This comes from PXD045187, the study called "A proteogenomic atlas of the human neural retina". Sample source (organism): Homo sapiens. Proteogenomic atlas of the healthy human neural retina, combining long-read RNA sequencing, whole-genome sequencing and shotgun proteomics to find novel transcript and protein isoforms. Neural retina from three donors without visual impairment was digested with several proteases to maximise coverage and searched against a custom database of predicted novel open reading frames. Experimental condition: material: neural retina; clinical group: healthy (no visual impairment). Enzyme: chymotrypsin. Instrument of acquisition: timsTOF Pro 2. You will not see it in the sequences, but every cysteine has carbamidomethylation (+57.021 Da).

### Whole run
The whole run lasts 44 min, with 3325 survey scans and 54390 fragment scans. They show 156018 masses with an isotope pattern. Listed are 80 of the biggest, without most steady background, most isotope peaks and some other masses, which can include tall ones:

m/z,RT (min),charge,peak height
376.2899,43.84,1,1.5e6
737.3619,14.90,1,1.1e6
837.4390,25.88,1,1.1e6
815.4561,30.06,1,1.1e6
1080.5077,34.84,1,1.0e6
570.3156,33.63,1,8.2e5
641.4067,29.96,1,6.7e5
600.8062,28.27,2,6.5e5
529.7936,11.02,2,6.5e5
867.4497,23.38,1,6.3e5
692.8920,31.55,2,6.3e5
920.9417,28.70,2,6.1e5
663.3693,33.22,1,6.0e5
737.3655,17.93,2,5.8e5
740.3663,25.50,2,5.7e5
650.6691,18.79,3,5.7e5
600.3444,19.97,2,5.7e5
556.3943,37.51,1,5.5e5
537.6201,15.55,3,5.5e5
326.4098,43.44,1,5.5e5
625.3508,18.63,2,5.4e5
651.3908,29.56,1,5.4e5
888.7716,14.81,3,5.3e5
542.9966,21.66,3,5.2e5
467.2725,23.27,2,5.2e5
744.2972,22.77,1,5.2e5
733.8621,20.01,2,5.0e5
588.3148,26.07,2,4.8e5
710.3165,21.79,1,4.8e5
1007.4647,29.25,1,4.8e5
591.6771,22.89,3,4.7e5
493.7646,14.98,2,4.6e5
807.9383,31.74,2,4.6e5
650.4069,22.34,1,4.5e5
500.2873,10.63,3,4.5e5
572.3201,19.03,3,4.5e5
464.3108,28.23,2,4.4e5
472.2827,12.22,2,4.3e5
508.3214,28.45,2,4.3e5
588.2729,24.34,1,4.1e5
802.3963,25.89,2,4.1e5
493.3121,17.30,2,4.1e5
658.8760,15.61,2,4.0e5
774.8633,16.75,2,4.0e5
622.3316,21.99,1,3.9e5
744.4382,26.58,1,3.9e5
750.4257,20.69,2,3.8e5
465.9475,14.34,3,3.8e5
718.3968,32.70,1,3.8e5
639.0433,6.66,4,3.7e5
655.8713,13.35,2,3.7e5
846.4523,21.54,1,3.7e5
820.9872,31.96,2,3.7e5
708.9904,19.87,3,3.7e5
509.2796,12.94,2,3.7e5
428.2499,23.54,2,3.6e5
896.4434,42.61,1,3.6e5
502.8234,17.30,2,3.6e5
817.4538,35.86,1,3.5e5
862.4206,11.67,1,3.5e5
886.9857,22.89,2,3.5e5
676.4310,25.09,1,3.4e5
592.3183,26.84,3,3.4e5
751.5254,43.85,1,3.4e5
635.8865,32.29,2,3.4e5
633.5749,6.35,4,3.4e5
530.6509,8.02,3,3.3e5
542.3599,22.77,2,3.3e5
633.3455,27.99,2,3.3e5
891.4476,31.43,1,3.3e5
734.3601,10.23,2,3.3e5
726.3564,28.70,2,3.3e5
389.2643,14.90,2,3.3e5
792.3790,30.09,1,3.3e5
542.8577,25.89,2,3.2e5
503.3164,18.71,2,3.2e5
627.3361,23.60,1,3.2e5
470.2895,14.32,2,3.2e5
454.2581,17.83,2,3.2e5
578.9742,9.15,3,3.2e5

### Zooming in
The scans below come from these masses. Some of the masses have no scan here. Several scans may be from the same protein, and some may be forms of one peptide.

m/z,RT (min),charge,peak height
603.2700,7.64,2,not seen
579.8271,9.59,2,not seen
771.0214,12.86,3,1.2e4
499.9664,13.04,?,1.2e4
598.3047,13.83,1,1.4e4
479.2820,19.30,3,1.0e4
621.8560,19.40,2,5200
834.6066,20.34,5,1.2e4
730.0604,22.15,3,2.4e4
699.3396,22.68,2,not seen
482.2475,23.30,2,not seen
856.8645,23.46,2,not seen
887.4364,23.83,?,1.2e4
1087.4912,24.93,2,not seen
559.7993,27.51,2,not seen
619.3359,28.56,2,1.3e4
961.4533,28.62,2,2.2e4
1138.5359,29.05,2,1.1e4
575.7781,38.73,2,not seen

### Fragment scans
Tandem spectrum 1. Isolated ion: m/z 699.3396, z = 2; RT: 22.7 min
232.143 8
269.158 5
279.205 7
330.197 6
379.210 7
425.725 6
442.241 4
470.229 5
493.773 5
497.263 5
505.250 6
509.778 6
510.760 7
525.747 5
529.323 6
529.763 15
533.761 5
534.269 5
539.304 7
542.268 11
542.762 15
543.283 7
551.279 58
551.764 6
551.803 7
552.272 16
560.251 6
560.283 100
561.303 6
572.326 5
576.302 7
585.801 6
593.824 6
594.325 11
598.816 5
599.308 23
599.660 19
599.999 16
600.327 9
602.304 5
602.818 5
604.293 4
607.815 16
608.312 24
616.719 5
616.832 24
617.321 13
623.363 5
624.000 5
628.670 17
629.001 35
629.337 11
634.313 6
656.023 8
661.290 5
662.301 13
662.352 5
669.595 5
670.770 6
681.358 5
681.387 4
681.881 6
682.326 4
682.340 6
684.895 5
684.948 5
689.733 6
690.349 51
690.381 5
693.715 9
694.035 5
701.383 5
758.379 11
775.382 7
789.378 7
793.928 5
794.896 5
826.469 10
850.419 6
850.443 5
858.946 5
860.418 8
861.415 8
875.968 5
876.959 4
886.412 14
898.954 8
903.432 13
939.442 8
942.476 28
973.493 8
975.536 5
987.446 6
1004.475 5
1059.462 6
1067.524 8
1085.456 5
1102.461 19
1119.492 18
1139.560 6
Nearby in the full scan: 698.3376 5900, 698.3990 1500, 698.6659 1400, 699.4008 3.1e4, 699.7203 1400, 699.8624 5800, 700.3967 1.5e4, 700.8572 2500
Fragment assignments:
939.442 → y9
1067.524 → y10
534.269 → y10(2+)
560.283 → b5
617.321 → b6
775.382 → b8
903.432 → b9
1004.475 → b10
1119.492 → b11
560.251 → b11(2+)
525.747 → y10-17(2+)
542.268 → b5-18
599.308 → b6-18
886.412 → b9-17
987.446 → b10-17
1102.461 → b11-17
690.349 → precursor-18(2+)
Shortlist: {"QMAKTGGTQTDLF": "99%"}
From: Transcription elongation factor A protein 1 (TCEA1, P23193)

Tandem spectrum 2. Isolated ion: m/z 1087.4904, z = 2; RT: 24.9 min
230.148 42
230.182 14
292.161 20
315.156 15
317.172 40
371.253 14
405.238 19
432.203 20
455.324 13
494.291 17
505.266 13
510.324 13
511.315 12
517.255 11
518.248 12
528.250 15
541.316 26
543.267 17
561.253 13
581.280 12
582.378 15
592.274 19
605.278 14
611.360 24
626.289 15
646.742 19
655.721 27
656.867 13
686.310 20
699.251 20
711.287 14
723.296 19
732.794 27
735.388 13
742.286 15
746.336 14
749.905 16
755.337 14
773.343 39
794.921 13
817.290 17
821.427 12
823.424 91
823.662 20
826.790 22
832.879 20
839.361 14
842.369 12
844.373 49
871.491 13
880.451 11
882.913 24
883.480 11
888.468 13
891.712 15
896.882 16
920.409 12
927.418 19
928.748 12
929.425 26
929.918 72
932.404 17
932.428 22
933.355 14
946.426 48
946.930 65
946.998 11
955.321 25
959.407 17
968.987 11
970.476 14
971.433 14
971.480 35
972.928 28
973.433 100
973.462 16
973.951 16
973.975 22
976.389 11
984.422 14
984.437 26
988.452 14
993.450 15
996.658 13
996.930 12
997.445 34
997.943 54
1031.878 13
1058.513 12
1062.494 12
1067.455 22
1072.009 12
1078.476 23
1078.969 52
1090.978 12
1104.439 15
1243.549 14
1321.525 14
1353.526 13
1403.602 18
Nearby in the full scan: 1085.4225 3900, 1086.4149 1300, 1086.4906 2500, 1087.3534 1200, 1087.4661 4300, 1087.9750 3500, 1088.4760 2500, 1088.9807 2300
Fragment assignments:
611.360 → y5
823.424 → y7
970.476 → y8
1243.549 → y11
929.425 → y17(2+)
972.928 → y18(2+)
773.343 → b7
844.373 → b8
896.882 → b17(2+)
946.426 → b18(2+)
996.930 → b19(2+)
920.409 → y17-18(2+)
626.289 → b6-18
755.337 → b7-18
984.422 → b10-18
988.452 → b19-17(2+)
1078.476 → precursor-18(2+)
1078.969 → precursor-17(2+)
946.930 → b18(2+) iso1
Shortlist: {"TQSPETEASADSFPDTKVTY": "99%"}
From: Synemin (SYNM, O15061)

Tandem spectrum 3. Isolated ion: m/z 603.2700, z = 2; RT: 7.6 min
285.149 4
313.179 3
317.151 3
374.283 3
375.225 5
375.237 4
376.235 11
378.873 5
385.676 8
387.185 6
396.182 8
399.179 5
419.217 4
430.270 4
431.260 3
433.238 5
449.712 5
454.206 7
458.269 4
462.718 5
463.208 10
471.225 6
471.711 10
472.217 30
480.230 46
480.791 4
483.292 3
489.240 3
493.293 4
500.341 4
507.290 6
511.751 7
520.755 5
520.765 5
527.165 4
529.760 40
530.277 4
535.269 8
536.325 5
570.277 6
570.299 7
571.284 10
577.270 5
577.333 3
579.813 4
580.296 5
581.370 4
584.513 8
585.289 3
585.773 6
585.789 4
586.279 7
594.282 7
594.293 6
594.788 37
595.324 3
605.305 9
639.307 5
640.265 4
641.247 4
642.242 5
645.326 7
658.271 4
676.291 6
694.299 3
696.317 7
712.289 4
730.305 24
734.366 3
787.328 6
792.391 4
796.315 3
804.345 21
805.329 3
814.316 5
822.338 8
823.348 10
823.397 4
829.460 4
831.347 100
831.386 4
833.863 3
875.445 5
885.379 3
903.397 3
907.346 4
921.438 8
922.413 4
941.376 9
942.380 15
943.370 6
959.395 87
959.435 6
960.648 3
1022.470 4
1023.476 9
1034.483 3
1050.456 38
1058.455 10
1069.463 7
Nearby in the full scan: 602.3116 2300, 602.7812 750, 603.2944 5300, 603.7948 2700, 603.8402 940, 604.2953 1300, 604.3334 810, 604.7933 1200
Fragment assignments:
570.277 → y4
730.305 → y5
831.347 → y6
959.395 → y7
1058.455 → y8
529.760 → y8(2+)
792.391 → b6
921.438 → b7
1050.456 → b8
712.289 → y5-18
814.316 → y6-17
941.376 → y7-18
942.380 → y7-17
471.711 → y7-17(2+)
520.755 → y8-18(2+)
903.397 → b7-18
1022.470 → a8
594.282 → precursor-18(2+)
594.788 → precursor-17(2+)
943.370 → y7-17 iso1
Shortlist: {"FVQTCREEH": "99%"}
From: High mobility group protein B1 (HMGB1, P09429) (or a close relative)

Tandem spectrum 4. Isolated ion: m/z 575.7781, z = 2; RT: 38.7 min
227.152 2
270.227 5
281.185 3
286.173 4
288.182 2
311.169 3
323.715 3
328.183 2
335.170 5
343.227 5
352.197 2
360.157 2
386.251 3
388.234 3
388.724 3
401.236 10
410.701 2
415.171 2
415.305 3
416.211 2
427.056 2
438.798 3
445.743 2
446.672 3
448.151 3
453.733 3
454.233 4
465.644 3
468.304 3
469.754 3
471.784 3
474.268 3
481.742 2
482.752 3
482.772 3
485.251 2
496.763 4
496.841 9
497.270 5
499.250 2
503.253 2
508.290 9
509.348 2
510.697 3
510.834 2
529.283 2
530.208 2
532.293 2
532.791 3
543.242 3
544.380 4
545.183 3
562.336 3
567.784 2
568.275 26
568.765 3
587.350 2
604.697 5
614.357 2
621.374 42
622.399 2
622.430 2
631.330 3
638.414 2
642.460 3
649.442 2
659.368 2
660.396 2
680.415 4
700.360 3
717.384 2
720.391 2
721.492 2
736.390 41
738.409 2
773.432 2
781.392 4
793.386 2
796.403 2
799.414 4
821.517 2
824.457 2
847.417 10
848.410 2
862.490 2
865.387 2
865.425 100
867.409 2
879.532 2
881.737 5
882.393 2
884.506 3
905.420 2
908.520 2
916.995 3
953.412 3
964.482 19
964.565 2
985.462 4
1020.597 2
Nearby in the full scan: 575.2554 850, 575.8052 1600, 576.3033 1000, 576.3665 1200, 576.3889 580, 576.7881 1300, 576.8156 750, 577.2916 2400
Fragment assignments:
621.374 → y4
311.169 → y4(2+)
736.390 → y5
865.425 → y6
964.482 → y7
482.752 → y7(2+)
415.171 → b4
530.208 → b5
799.414 → b7
985.462 → b8
847.417 → y6-18
848.410 → y6-17
781.392 → b7-18
Shortlist: {"DAVEDLRWF": "99%"}
From: Protein kinase C and casein kinase substrate in neurons protein 2 (PACSIN2, Q9UNF0)

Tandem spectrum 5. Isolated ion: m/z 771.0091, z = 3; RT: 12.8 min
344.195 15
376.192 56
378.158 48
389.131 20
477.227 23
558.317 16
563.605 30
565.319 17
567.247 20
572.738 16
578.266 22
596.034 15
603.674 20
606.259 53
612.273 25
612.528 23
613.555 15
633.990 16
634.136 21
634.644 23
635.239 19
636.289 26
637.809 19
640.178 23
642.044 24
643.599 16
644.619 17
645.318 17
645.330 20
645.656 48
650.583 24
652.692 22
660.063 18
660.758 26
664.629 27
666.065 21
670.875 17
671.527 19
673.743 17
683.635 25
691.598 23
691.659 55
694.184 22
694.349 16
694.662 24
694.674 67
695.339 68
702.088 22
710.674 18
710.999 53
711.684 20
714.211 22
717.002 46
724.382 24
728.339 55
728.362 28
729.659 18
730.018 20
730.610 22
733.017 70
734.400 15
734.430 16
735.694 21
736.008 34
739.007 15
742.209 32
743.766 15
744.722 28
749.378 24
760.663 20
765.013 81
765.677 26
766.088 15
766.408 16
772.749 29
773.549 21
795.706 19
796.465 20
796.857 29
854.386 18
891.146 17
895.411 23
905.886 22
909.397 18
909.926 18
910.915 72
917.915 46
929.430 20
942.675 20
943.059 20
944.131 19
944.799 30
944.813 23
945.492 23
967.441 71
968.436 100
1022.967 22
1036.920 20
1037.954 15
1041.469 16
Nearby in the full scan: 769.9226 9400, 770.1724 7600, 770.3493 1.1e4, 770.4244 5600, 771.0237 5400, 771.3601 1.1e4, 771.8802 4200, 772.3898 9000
Fragment assignments:
567.247 → y9(2+)
728.339 → y12(2+)
796.857 → y13(2+)
917.915 → y15(2+)
967.441 → y16(2+)
606.259 → b5
1041.469 → b9
910.915 → b15(2+)
968.436 → b16(2+)
909.397 → y15-17(2+)
895.411 → b8-18
637.809 → b11-18(2+)
765.013 → precursor-18(3+)
376.192 → int FVE
Shortlist: {"DDFVEIHGKHNERQDDHGY": "99%"}
From: Alpha-crystallin A chain (CRYAA, P02489)

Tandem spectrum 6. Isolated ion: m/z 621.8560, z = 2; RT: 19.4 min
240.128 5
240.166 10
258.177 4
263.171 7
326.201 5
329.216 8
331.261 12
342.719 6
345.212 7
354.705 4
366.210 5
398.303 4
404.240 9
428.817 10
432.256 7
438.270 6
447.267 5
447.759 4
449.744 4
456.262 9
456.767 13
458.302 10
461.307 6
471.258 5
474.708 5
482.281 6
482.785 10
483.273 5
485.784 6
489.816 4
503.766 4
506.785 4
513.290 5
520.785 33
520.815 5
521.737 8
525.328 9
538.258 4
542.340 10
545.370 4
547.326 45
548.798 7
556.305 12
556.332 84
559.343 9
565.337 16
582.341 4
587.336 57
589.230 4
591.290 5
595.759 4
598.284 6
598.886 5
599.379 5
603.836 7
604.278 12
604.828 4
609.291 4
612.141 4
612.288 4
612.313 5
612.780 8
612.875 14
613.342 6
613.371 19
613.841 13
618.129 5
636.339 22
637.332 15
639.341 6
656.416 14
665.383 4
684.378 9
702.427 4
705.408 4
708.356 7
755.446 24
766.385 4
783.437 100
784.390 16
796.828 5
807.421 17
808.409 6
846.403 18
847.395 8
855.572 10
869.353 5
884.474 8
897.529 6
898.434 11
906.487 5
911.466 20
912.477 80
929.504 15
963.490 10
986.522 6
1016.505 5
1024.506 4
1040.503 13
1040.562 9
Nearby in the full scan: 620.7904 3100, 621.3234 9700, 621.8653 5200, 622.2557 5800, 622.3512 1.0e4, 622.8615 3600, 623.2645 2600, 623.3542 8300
Fragment assignments:
559.343 → y5
656.416 → y6
587.336 → b5
684.378 → b6
783.437 → b7
912.477 → b8
1040.562 → b9
520.785 → b9(2+)
556.305 → b10(2+)
766.385 → b7-17
755.446 → a7
884.474 → a8
612.875 → precursor-18(2+)
613.342 → precursor-17(2+)
613.371 → precursor-18(2+) iso1
Shortlist: {"RSTLEPVEKAL": "99%"}
From: Heat shock 70 kDa protein 1A (HSPA1A, P0DMV8) (or a close relative)

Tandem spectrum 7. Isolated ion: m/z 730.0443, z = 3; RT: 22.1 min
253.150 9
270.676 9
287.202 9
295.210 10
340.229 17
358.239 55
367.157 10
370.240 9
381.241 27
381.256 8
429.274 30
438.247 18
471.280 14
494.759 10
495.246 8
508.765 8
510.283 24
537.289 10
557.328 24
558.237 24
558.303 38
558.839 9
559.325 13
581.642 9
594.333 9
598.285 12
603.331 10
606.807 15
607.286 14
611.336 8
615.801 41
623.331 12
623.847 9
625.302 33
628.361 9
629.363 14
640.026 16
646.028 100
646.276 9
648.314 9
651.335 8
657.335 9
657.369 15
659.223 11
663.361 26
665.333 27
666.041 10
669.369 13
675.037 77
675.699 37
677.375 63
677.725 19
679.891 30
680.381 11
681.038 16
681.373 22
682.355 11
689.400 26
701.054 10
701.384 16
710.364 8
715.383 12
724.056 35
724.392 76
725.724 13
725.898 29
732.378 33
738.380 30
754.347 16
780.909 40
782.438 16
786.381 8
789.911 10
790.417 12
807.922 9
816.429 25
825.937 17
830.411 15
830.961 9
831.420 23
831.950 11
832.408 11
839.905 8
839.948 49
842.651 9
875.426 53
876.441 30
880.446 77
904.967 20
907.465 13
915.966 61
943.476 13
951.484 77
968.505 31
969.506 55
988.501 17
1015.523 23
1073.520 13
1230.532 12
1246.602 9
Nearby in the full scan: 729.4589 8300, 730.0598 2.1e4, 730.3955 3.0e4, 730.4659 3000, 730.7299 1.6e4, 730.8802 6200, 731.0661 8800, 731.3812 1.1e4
Fragment assignments:
625.302 → y5
738.380 → y6
875.426 → y7
988.501 → y8
494.759 → y8(2+)
623.331 → y10(2+)
679.891 → y11(2+)
780.909 → y13(2+)
816.429 → y14(2+)
880.446 → y15(2+)
915.966 → y16(2+)
951.484 → y17(2+)
1015.523 → y18(2+)
557.328 → b6
628.361 → b7
715.383 → b8
830.411 → b9
943.476 → b10
657.369 → b13(2+)
725.898 → b14(2+)
782.438 → b15(2+)
839.948 → b16(2+)
968.505 → b18(2+)
607.286 → y5-18
807.922 → y14-17(2+)
907.465 → y16-17(2+)
611.336 → b7-17
830.961 → b16-18(2+)
831.420 → b16-17(2+)
724.056 → precursor-18(3+)
724.392 → precursor-17(3+)
876.441 → y7 iso1
Shortlist: {"SAKAAQASDLEKIHLDEKSF": "99%"}
From: Transaldolase (TALDO1, P37837)

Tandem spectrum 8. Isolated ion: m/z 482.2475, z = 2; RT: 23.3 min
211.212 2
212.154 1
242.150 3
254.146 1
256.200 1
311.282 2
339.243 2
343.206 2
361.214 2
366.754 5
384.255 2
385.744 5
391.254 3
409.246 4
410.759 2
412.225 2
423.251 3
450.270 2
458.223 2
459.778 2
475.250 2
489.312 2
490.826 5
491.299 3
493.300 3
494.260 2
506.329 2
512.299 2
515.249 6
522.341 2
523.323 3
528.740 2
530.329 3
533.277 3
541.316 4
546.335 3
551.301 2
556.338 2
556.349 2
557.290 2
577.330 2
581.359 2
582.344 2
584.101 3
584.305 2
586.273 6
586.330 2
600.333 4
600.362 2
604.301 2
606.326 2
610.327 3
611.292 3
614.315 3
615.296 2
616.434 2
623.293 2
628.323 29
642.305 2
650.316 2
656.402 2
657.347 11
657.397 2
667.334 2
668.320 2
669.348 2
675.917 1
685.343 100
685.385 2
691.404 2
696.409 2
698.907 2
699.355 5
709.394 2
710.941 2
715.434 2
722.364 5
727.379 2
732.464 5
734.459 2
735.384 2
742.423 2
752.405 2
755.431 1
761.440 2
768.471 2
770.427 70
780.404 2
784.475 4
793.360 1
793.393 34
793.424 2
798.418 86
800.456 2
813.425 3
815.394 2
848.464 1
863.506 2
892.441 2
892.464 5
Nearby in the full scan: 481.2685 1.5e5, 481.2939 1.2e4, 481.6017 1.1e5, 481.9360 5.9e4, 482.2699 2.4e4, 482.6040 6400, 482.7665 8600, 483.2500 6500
Fragment assignments:
722.364 → y6
793.393 → y7
892.441 → y8
242.150 → b3
628.323 → b6
685.343 → b7
798.418 → b8
611.292 → b6-17
667.334 → b7-18
668.320 → b7-17
780.404 → b8-18
657.347 → a7
770.427 → a8
Shortlist: {"AVARDDGLF": "99%"}
From: Transgelin-2 (TAGLN2, P37802)

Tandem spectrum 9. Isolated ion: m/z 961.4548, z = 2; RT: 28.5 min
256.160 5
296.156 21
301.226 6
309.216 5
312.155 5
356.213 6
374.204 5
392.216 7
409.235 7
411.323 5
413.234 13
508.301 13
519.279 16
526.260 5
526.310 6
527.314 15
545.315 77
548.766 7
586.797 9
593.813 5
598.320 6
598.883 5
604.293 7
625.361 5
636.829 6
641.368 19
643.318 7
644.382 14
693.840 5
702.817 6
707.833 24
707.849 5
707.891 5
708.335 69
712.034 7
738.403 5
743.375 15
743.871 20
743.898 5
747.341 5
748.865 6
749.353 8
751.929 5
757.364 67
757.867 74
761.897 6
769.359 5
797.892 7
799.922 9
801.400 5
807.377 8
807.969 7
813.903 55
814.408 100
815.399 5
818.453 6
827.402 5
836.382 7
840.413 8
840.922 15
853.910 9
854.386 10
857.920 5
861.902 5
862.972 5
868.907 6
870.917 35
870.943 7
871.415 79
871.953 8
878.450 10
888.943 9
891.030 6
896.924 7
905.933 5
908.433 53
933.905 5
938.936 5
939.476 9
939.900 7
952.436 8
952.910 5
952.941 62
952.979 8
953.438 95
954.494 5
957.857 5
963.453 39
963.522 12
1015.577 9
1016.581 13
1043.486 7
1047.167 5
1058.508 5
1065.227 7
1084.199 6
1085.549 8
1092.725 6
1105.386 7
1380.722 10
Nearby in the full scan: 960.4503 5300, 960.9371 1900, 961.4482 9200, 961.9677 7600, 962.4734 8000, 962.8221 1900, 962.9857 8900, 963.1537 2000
Fragment assignments:
840.413 → y14(2+)
769.359 → b7
1043.486 → b9
643.318 → b11(2+)
707.833 → b12(2+)
757.364 → b13(2+)
813.903 → b14(2+)
870.917 → b15(2+)
748.865 → b13-17(2+)
861.902 → b15-18(2+)
952.436 → precursor-18(2+)
952.941 → precursor-17(2+)
757.867 → b13(2+) iso1
814.408 → b14(2+) iso1
840.922 → y14(2+) iso1
953.438 → precursor-17(2+) iso1
Shortlist: {"[Acetyl]-AELGLNEHHQNEVINY": "99%"}
From: Leucine zipper transcription factor-like protein 1 (LZTFL1, Q9NQ48)

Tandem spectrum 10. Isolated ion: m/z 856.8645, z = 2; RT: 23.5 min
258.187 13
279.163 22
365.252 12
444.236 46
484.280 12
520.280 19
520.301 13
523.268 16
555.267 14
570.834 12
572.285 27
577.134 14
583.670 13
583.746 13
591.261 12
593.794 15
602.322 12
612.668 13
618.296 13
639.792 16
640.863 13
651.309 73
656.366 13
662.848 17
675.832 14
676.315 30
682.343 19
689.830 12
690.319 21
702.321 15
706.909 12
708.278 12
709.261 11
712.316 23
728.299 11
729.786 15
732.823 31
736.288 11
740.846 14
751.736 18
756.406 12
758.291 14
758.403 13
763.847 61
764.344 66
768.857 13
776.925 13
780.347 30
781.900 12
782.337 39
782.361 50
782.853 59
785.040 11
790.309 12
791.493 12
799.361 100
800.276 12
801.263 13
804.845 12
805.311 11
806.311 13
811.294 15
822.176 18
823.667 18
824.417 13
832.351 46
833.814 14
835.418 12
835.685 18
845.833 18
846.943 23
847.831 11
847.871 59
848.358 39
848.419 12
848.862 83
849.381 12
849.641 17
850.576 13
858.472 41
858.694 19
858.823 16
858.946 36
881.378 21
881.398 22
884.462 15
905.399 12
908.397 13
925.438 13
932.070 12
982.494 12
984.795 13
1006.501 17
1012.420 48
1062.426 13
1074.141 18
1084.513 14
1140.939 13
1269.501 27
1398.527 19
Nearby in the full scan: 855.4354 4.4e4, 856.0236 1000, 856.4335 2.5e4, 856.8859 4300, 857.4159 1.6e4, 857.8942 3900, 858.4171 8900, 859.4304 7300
Fragment assignments:
651.309 → y5
780.347 → y6
881.378 → y7
1012.420 → y8
1269.501 → y10
1398.527 → y11
763.847 → y12(2+)
799.361 → y13(2+)
572.285 → b5
832.351 → b7
1062.426 → b9
732.823 → b12(2+)
782.337 → b13(2+)
847.871 → precursor-18(2+)
848.358 → precursor-17(2+)
764.344 → y12(2+) iso1
Shortlist: {"DAKEQEMTEMRDVM": "99%"}
From: Lamin-B2 (LMNB2, Q03252)

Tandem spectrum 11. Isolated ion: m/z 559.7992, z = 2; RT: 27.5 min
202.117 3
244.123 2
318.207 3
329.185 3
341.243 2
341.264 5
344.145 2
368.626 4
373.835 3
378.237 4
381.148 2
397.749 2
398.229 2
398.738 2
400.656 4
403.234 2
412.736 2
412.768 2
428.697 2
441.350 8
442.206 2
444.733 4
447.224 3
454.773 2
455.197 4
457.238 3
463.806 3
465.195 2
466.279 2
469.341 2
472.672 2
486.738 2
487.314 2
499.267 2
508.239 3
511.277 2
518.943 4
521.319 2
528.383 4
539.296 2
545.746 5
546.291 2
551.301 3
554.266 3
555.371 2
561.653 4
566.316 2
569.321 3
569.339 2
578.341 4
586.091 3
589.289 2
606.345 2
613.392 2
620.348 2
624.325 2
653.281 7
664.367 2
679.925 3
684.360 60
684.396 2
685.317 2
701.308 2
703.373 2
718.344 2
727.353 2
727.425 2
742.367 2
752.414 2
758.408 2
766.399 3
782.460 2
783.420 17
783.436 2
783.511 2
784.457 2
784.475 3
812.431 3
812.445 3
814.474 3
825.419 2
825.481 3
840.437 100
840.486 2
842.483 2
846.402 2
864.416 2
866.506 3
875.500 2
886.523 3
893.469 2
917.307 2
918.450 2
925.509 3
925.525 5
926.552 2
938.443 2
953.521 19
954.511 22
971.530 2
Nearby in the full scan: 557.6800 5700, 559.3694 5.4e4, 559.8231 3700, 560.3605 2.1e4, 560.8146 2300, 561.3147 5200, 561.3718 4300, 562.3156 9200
Fragment assignments:
569.321 → b6
684.360 → b7
783.420 → b8
840.437 → b9
953.521 → b10
766.399 → b8-17
812.445 → a9
925.525 → a10
551.301 → precursor-17(2+)
954.511 → b10 iso1
Shortlist: {"RLAGGNDVGIF": "98%"}
From: Tight junction protein 2 (TJP2, Q9UDY2) (or a close relative)

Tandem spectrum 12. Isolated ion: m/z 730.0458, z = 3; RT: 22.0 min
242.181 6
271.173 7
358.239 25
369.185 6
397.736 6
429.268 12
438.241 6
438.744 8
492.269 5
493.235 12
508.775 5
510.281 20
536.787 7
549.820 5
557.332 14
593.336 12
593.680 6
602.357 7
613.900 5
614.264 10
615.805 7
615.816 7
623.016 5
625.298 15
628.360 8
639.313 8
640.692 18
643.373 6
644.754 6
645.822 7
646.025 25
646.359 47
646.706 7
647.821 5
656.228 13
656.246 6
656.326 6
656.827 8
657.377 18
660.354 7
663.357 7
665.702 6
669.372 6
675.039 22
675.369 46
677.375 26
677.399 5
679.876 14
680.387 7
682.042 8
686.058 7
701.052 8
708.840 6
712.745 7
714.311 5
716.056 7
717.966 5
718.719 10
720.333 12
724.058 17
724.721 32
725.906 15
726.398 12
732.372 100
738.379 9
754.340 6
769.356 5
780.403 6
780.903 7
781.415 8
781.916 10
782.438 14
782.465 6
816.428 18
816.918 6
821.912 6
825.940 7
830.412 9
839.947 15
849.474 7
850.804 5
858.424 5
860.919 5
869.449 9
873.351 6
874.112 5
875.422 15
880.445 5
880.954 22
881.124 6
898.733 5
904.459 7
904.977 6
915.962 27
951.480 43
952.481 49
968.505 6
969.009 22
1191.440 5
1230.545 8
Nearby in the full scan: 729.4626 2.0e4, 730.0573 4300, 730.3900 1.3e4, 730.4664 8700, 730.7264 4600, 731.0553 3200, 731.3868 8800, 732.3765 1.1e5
Same precursor as scan 7 and at about the same time. Recurring here: scan 7's y6, y7, y11(2+), y13(2+), y14(2+), y15(2+), y16(2+) and y17(2+).
Fragment assignments:
510.281 → y4
625.298 → y5
738.379 → y6
875.422 → y7
679.876 → y11(2+)
780.903 → y13(2+)
816.428 → y14(2+)
880.445 → y15(2+)
915.962 → y16(2+)
951.480 → y17(2+)
701.052 → y19(3+)
557.332 → b6
628.360 → b7
830.412 → b9
536.787 → b11(2+)
657.377 → b13(2+)
725.906 → b14(2+)
782.438 → b15(2+)
839.947 → b16(2+)
904.459 → b17(2+)
968.505 → b18(2+)
492.269 → y4-18
493.235 → y4-17
720.333 → y6-18
858.424 → y7-17
549.820 → y9-18(2+)
724.058 → precursor-18(3+)
680.387 → y11(2+) iso1
726.398 → b14(2+) iso1
781.415 → y13(2+) iso1
781.916 → y13(2+) iso2
816.918 → y14(2+) iso1
Shortlist: {"SAKAAQASDLEKIHLDEKSF": "99%"}
From: Transaldolase (TALDO1, P37837)

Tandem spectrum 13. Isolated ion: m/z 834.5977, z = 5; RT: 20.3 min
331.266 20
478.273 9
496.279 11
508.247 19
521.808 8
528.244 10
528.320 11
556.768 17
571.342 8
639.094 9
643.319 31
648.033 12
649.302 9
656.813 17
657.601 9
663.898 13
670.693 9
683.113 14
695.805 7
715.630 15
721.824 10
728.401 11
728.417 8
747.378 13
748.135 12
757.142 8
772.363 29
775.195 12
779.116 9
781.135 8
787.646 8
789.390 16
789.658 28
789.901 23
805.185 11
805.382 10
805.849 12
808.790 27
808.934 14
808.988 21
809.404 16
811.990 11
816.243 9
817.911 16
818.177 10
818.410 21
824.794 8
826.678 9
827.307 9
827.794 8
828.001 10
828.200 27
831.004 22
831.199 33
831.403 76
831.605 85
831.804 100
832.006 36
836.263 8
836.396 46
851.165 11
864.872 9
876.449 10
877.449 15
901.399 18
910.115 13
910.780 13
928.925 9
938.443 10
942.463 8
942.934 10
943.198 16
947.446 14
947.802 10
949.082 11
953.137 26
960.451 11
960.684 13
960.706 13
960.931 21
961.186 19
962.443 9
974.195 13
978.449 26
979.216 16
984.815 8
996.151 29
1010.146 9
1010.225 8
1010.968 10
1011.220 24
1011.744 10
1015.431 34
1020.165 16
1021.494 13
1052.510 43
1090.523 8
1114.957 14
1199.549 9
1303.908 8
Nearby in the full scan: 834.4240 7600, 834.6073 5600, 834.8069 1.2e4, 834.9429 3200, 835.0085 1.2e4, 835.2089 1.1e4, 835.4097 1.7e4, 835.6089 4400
Fragment assignments:
876.449 → y23(3+)
910.115 → y24(3+)
953.137 → y25(3+)
996.151 → y26(3+)
808.790 → y35(5+)
643.319 → b5
772.363 → b6
901.399 → b7
1015.431 → b8
556.768 → b9(2+)
864.872 → b15(2+)
1114.957 → b19(2+)
1303.908 → b34(3+)
831.004 → precursor-18(5+)
831.199 → precursor-17(5+)
808.988 → y35(5+) iso1
831.403 → precursor-17(5+) iso1
831.605 → precursor-17(5+) iso2
831.804 → precursor-17(5+) iso3
Shortlist: {"[Acetyl]-SQKQEEENPAEETGEEKQDTQEKEGILPERAEEAKL": "35%"}
From: Alpha-endosulfine (ENSA, O43768), if the peptide is right

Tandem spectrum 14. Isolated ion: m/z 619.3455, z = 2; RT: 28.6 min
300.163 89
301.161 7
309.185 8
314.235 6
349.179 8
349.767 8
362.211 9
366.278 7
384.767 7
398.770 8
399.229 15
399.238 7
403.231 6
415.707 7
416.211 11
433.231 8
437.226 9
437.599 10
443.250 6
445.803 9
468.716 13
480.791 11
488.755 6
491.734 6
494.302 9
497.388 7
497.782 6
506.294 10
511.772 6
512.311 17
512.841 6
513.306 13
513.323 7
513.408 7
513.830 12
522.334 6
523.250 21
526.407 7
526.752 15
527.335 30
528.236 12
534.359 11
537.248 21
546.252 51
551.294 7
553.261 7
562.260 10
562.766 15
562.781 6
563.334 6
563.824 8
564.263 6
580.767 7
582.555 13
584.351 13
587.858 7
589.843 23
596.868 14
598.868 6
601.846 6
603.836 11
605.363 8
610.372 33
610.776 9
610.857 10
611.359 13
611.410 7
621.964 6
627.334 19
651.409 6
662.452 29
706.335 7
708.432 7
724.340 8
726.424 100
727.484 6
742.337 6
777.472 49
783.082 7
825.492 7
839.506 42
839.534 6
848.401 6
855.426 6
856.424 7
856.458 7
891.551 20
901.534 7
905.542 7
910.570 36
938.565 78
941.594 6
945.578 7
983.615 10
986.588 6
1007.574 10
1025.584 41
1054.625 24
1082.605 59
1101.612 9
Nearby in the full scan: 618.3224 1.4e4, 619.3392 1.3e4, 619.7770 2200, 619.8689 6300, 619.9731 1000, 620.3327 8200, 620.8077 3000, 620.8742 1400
Fragment assignments:
627.334 → y6
742.337 → y7
855.426 → y8
611.410 → b5
726.424 → b6
839.506 → b7
938.565 → b8
1025.584 → b9
513.306 → b9(2+)
1082.605 → b10
724.340 → y7-18
708.432 → b6-18
1007.574 → b9-18
910.570 → a8
1054.625 → a10
610.857 → precursor-17(2+)
611.359 → precursor-17(2+) iso1
Shortlist: {"LLRIDDIVSGH": "99%"}
From: T-complex protein 1 subunit gamma (CCT3, P49368)

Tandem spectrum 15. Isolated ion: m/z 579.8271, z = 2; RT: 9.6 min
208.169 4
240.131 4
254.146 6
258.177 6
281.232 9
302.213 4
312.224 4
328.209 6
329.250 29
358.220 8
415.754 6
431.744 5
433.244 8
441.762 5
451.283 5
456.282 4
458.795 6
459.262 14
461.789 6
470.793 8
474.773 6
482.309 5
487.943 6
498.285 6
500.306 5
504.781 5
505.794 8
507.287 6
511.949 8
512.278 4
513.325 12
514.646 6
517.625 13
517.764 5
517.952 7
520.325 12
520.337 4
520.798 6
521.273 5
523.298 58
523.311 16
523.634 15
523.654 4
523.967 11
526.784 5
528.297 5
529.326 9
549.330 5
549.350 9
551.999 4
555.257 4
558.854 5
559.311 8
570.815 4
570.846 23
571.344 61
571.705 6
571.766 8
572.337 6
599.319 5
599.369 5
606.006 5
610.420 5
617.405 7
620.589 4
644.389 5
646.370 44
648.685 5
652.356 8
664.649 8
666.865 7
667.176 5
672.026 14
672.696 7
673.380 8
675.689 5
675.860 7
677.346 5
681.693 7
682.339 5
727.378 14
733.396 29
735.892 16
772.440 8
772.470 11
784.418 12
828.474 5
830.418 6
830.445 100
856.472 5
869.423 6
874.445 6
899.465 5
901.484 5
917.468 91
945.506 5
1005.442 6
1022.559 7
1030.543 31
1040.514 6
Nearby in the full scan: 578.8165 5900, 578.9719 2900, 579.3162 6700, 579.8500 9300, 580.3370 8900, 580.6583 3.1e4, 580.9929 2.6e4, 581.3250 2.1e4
Fragment assignments:
646.370 → y6
733.396 → y7
830.445 → y8
917.468 → y9
1030.543 → y10
784.418 → b8
358.220 → y3-17
899.465 → y9-18
507.287 → y10-17(2+)
1022.559 → b10-17
570.815 → precursor-18(2+)
Shortlist: {"KLSPSPSSRVT": "99%"}
From: Lamin-B2 (LMNB2, Q03252) (or a close relative)

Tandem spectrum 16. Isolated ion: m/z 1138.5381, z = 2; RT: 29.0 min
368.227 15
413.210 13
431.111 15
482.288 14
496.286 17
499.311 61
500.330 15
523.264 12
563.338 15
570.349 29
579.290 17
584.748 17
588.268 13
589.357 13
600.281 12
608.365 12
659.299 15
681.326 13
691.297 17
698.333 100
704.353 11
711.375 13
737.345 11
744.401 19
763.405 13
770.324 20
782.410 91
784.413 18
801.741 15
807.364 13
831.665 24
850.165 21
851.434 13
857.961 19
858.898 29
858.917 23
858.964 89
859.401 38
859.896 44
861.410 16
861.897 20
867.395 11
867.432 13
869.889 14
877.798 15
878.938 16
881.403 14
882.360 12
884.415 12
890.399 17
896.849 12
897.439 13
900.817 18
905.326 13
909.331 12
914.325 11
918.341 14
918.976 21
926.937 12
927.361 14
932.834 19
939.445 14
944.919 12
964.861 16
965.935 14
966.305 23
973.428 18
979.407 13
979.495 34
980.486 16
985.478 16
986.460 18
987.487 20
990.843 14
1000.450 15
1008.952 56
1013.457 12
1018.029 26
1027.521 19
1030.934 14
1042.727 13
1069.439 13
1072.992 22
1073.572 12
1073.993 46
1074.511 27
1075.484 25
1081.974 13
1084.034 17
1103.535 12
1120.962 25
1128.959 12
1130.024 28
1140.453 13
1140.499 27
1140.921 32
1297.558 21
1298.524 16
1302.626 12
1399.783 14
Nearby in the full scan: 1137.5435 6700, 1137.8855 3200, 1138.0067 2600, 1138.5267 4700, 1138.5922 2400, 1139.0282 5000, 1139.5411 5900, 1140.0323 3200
Fragment assignments:
782.410 → y8
897.439 → y9
1297.558 → y13
1074.511 → y21(2+)
698.333 → b7
979.495 → b10
973.428 → b20(2+)
1008.952 → b21(2+)
1072.992 → b22(2+)
681.326 → b14-18(2+)
1000.450 → b21-17(2+)
1130.024 → precursor-17(2+)
980.486 → b10 iso1
Shortlist: {"GAPRNSDPALGLDDDPDAPAAQL": "90%"}
From: ProSAAS (PCSK1N, Q9UHG2)

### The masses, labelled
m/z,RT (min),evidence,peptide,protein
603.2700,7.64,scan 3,FVQTCREEH,HMGB1 (or a close relative)
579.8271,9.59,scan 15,KLSPSPSSRVT,LMNB2 (or a close relative)
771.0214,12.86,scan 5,DDFVEIHGKHNERQDDHGY,CRYAA
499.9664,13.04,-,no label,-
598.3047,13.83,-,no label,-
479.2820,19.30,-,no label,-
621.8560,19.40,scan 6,RSTLEPVEKAL,HSPA1A (or a close relative)
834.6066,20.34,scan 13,[Acetyl]-SQKQEEENPAEETGEEKQDTQEKEGILPERAEEAKL (only a guess),"ENSA, if the peptide is right"
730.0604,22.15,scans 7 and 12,SAKAAQASDLEKIHLDEKSF,TALDO1
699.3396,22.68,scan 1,QMAKTGGTQTDLF,TCEA1
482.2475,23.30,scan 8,AVARDDGLF,TAGLN2
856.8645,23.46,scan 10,DAKEQEMTEMRDVM,LMNB2
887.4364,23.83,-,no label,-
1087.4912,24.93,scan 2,TQSPETEASADSFPDTKVTY,SYNM
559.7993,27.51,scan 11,RLAGGNDVGIF,TJP2 (or a close relative)
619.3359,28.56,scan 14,LLRIDDIVSGH,CCT3
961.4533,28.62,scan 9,[Acetyl]-AELGLNEHHQNEVINY,LZTFL1
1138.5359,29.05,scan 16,GAPRNSDPALGLDDDPDAPAAQL,PCSK1N
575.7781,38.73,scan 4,DAVEDLRWF,PACSIN2

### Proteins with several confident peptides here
- Scans 10 and 15: 2 peptides of Lamin-B2 (LMNB2, Q03252). These scans cover residues 354-367 and 403-413 of its 620 residues. 1 of the peptides could also come from a close relative.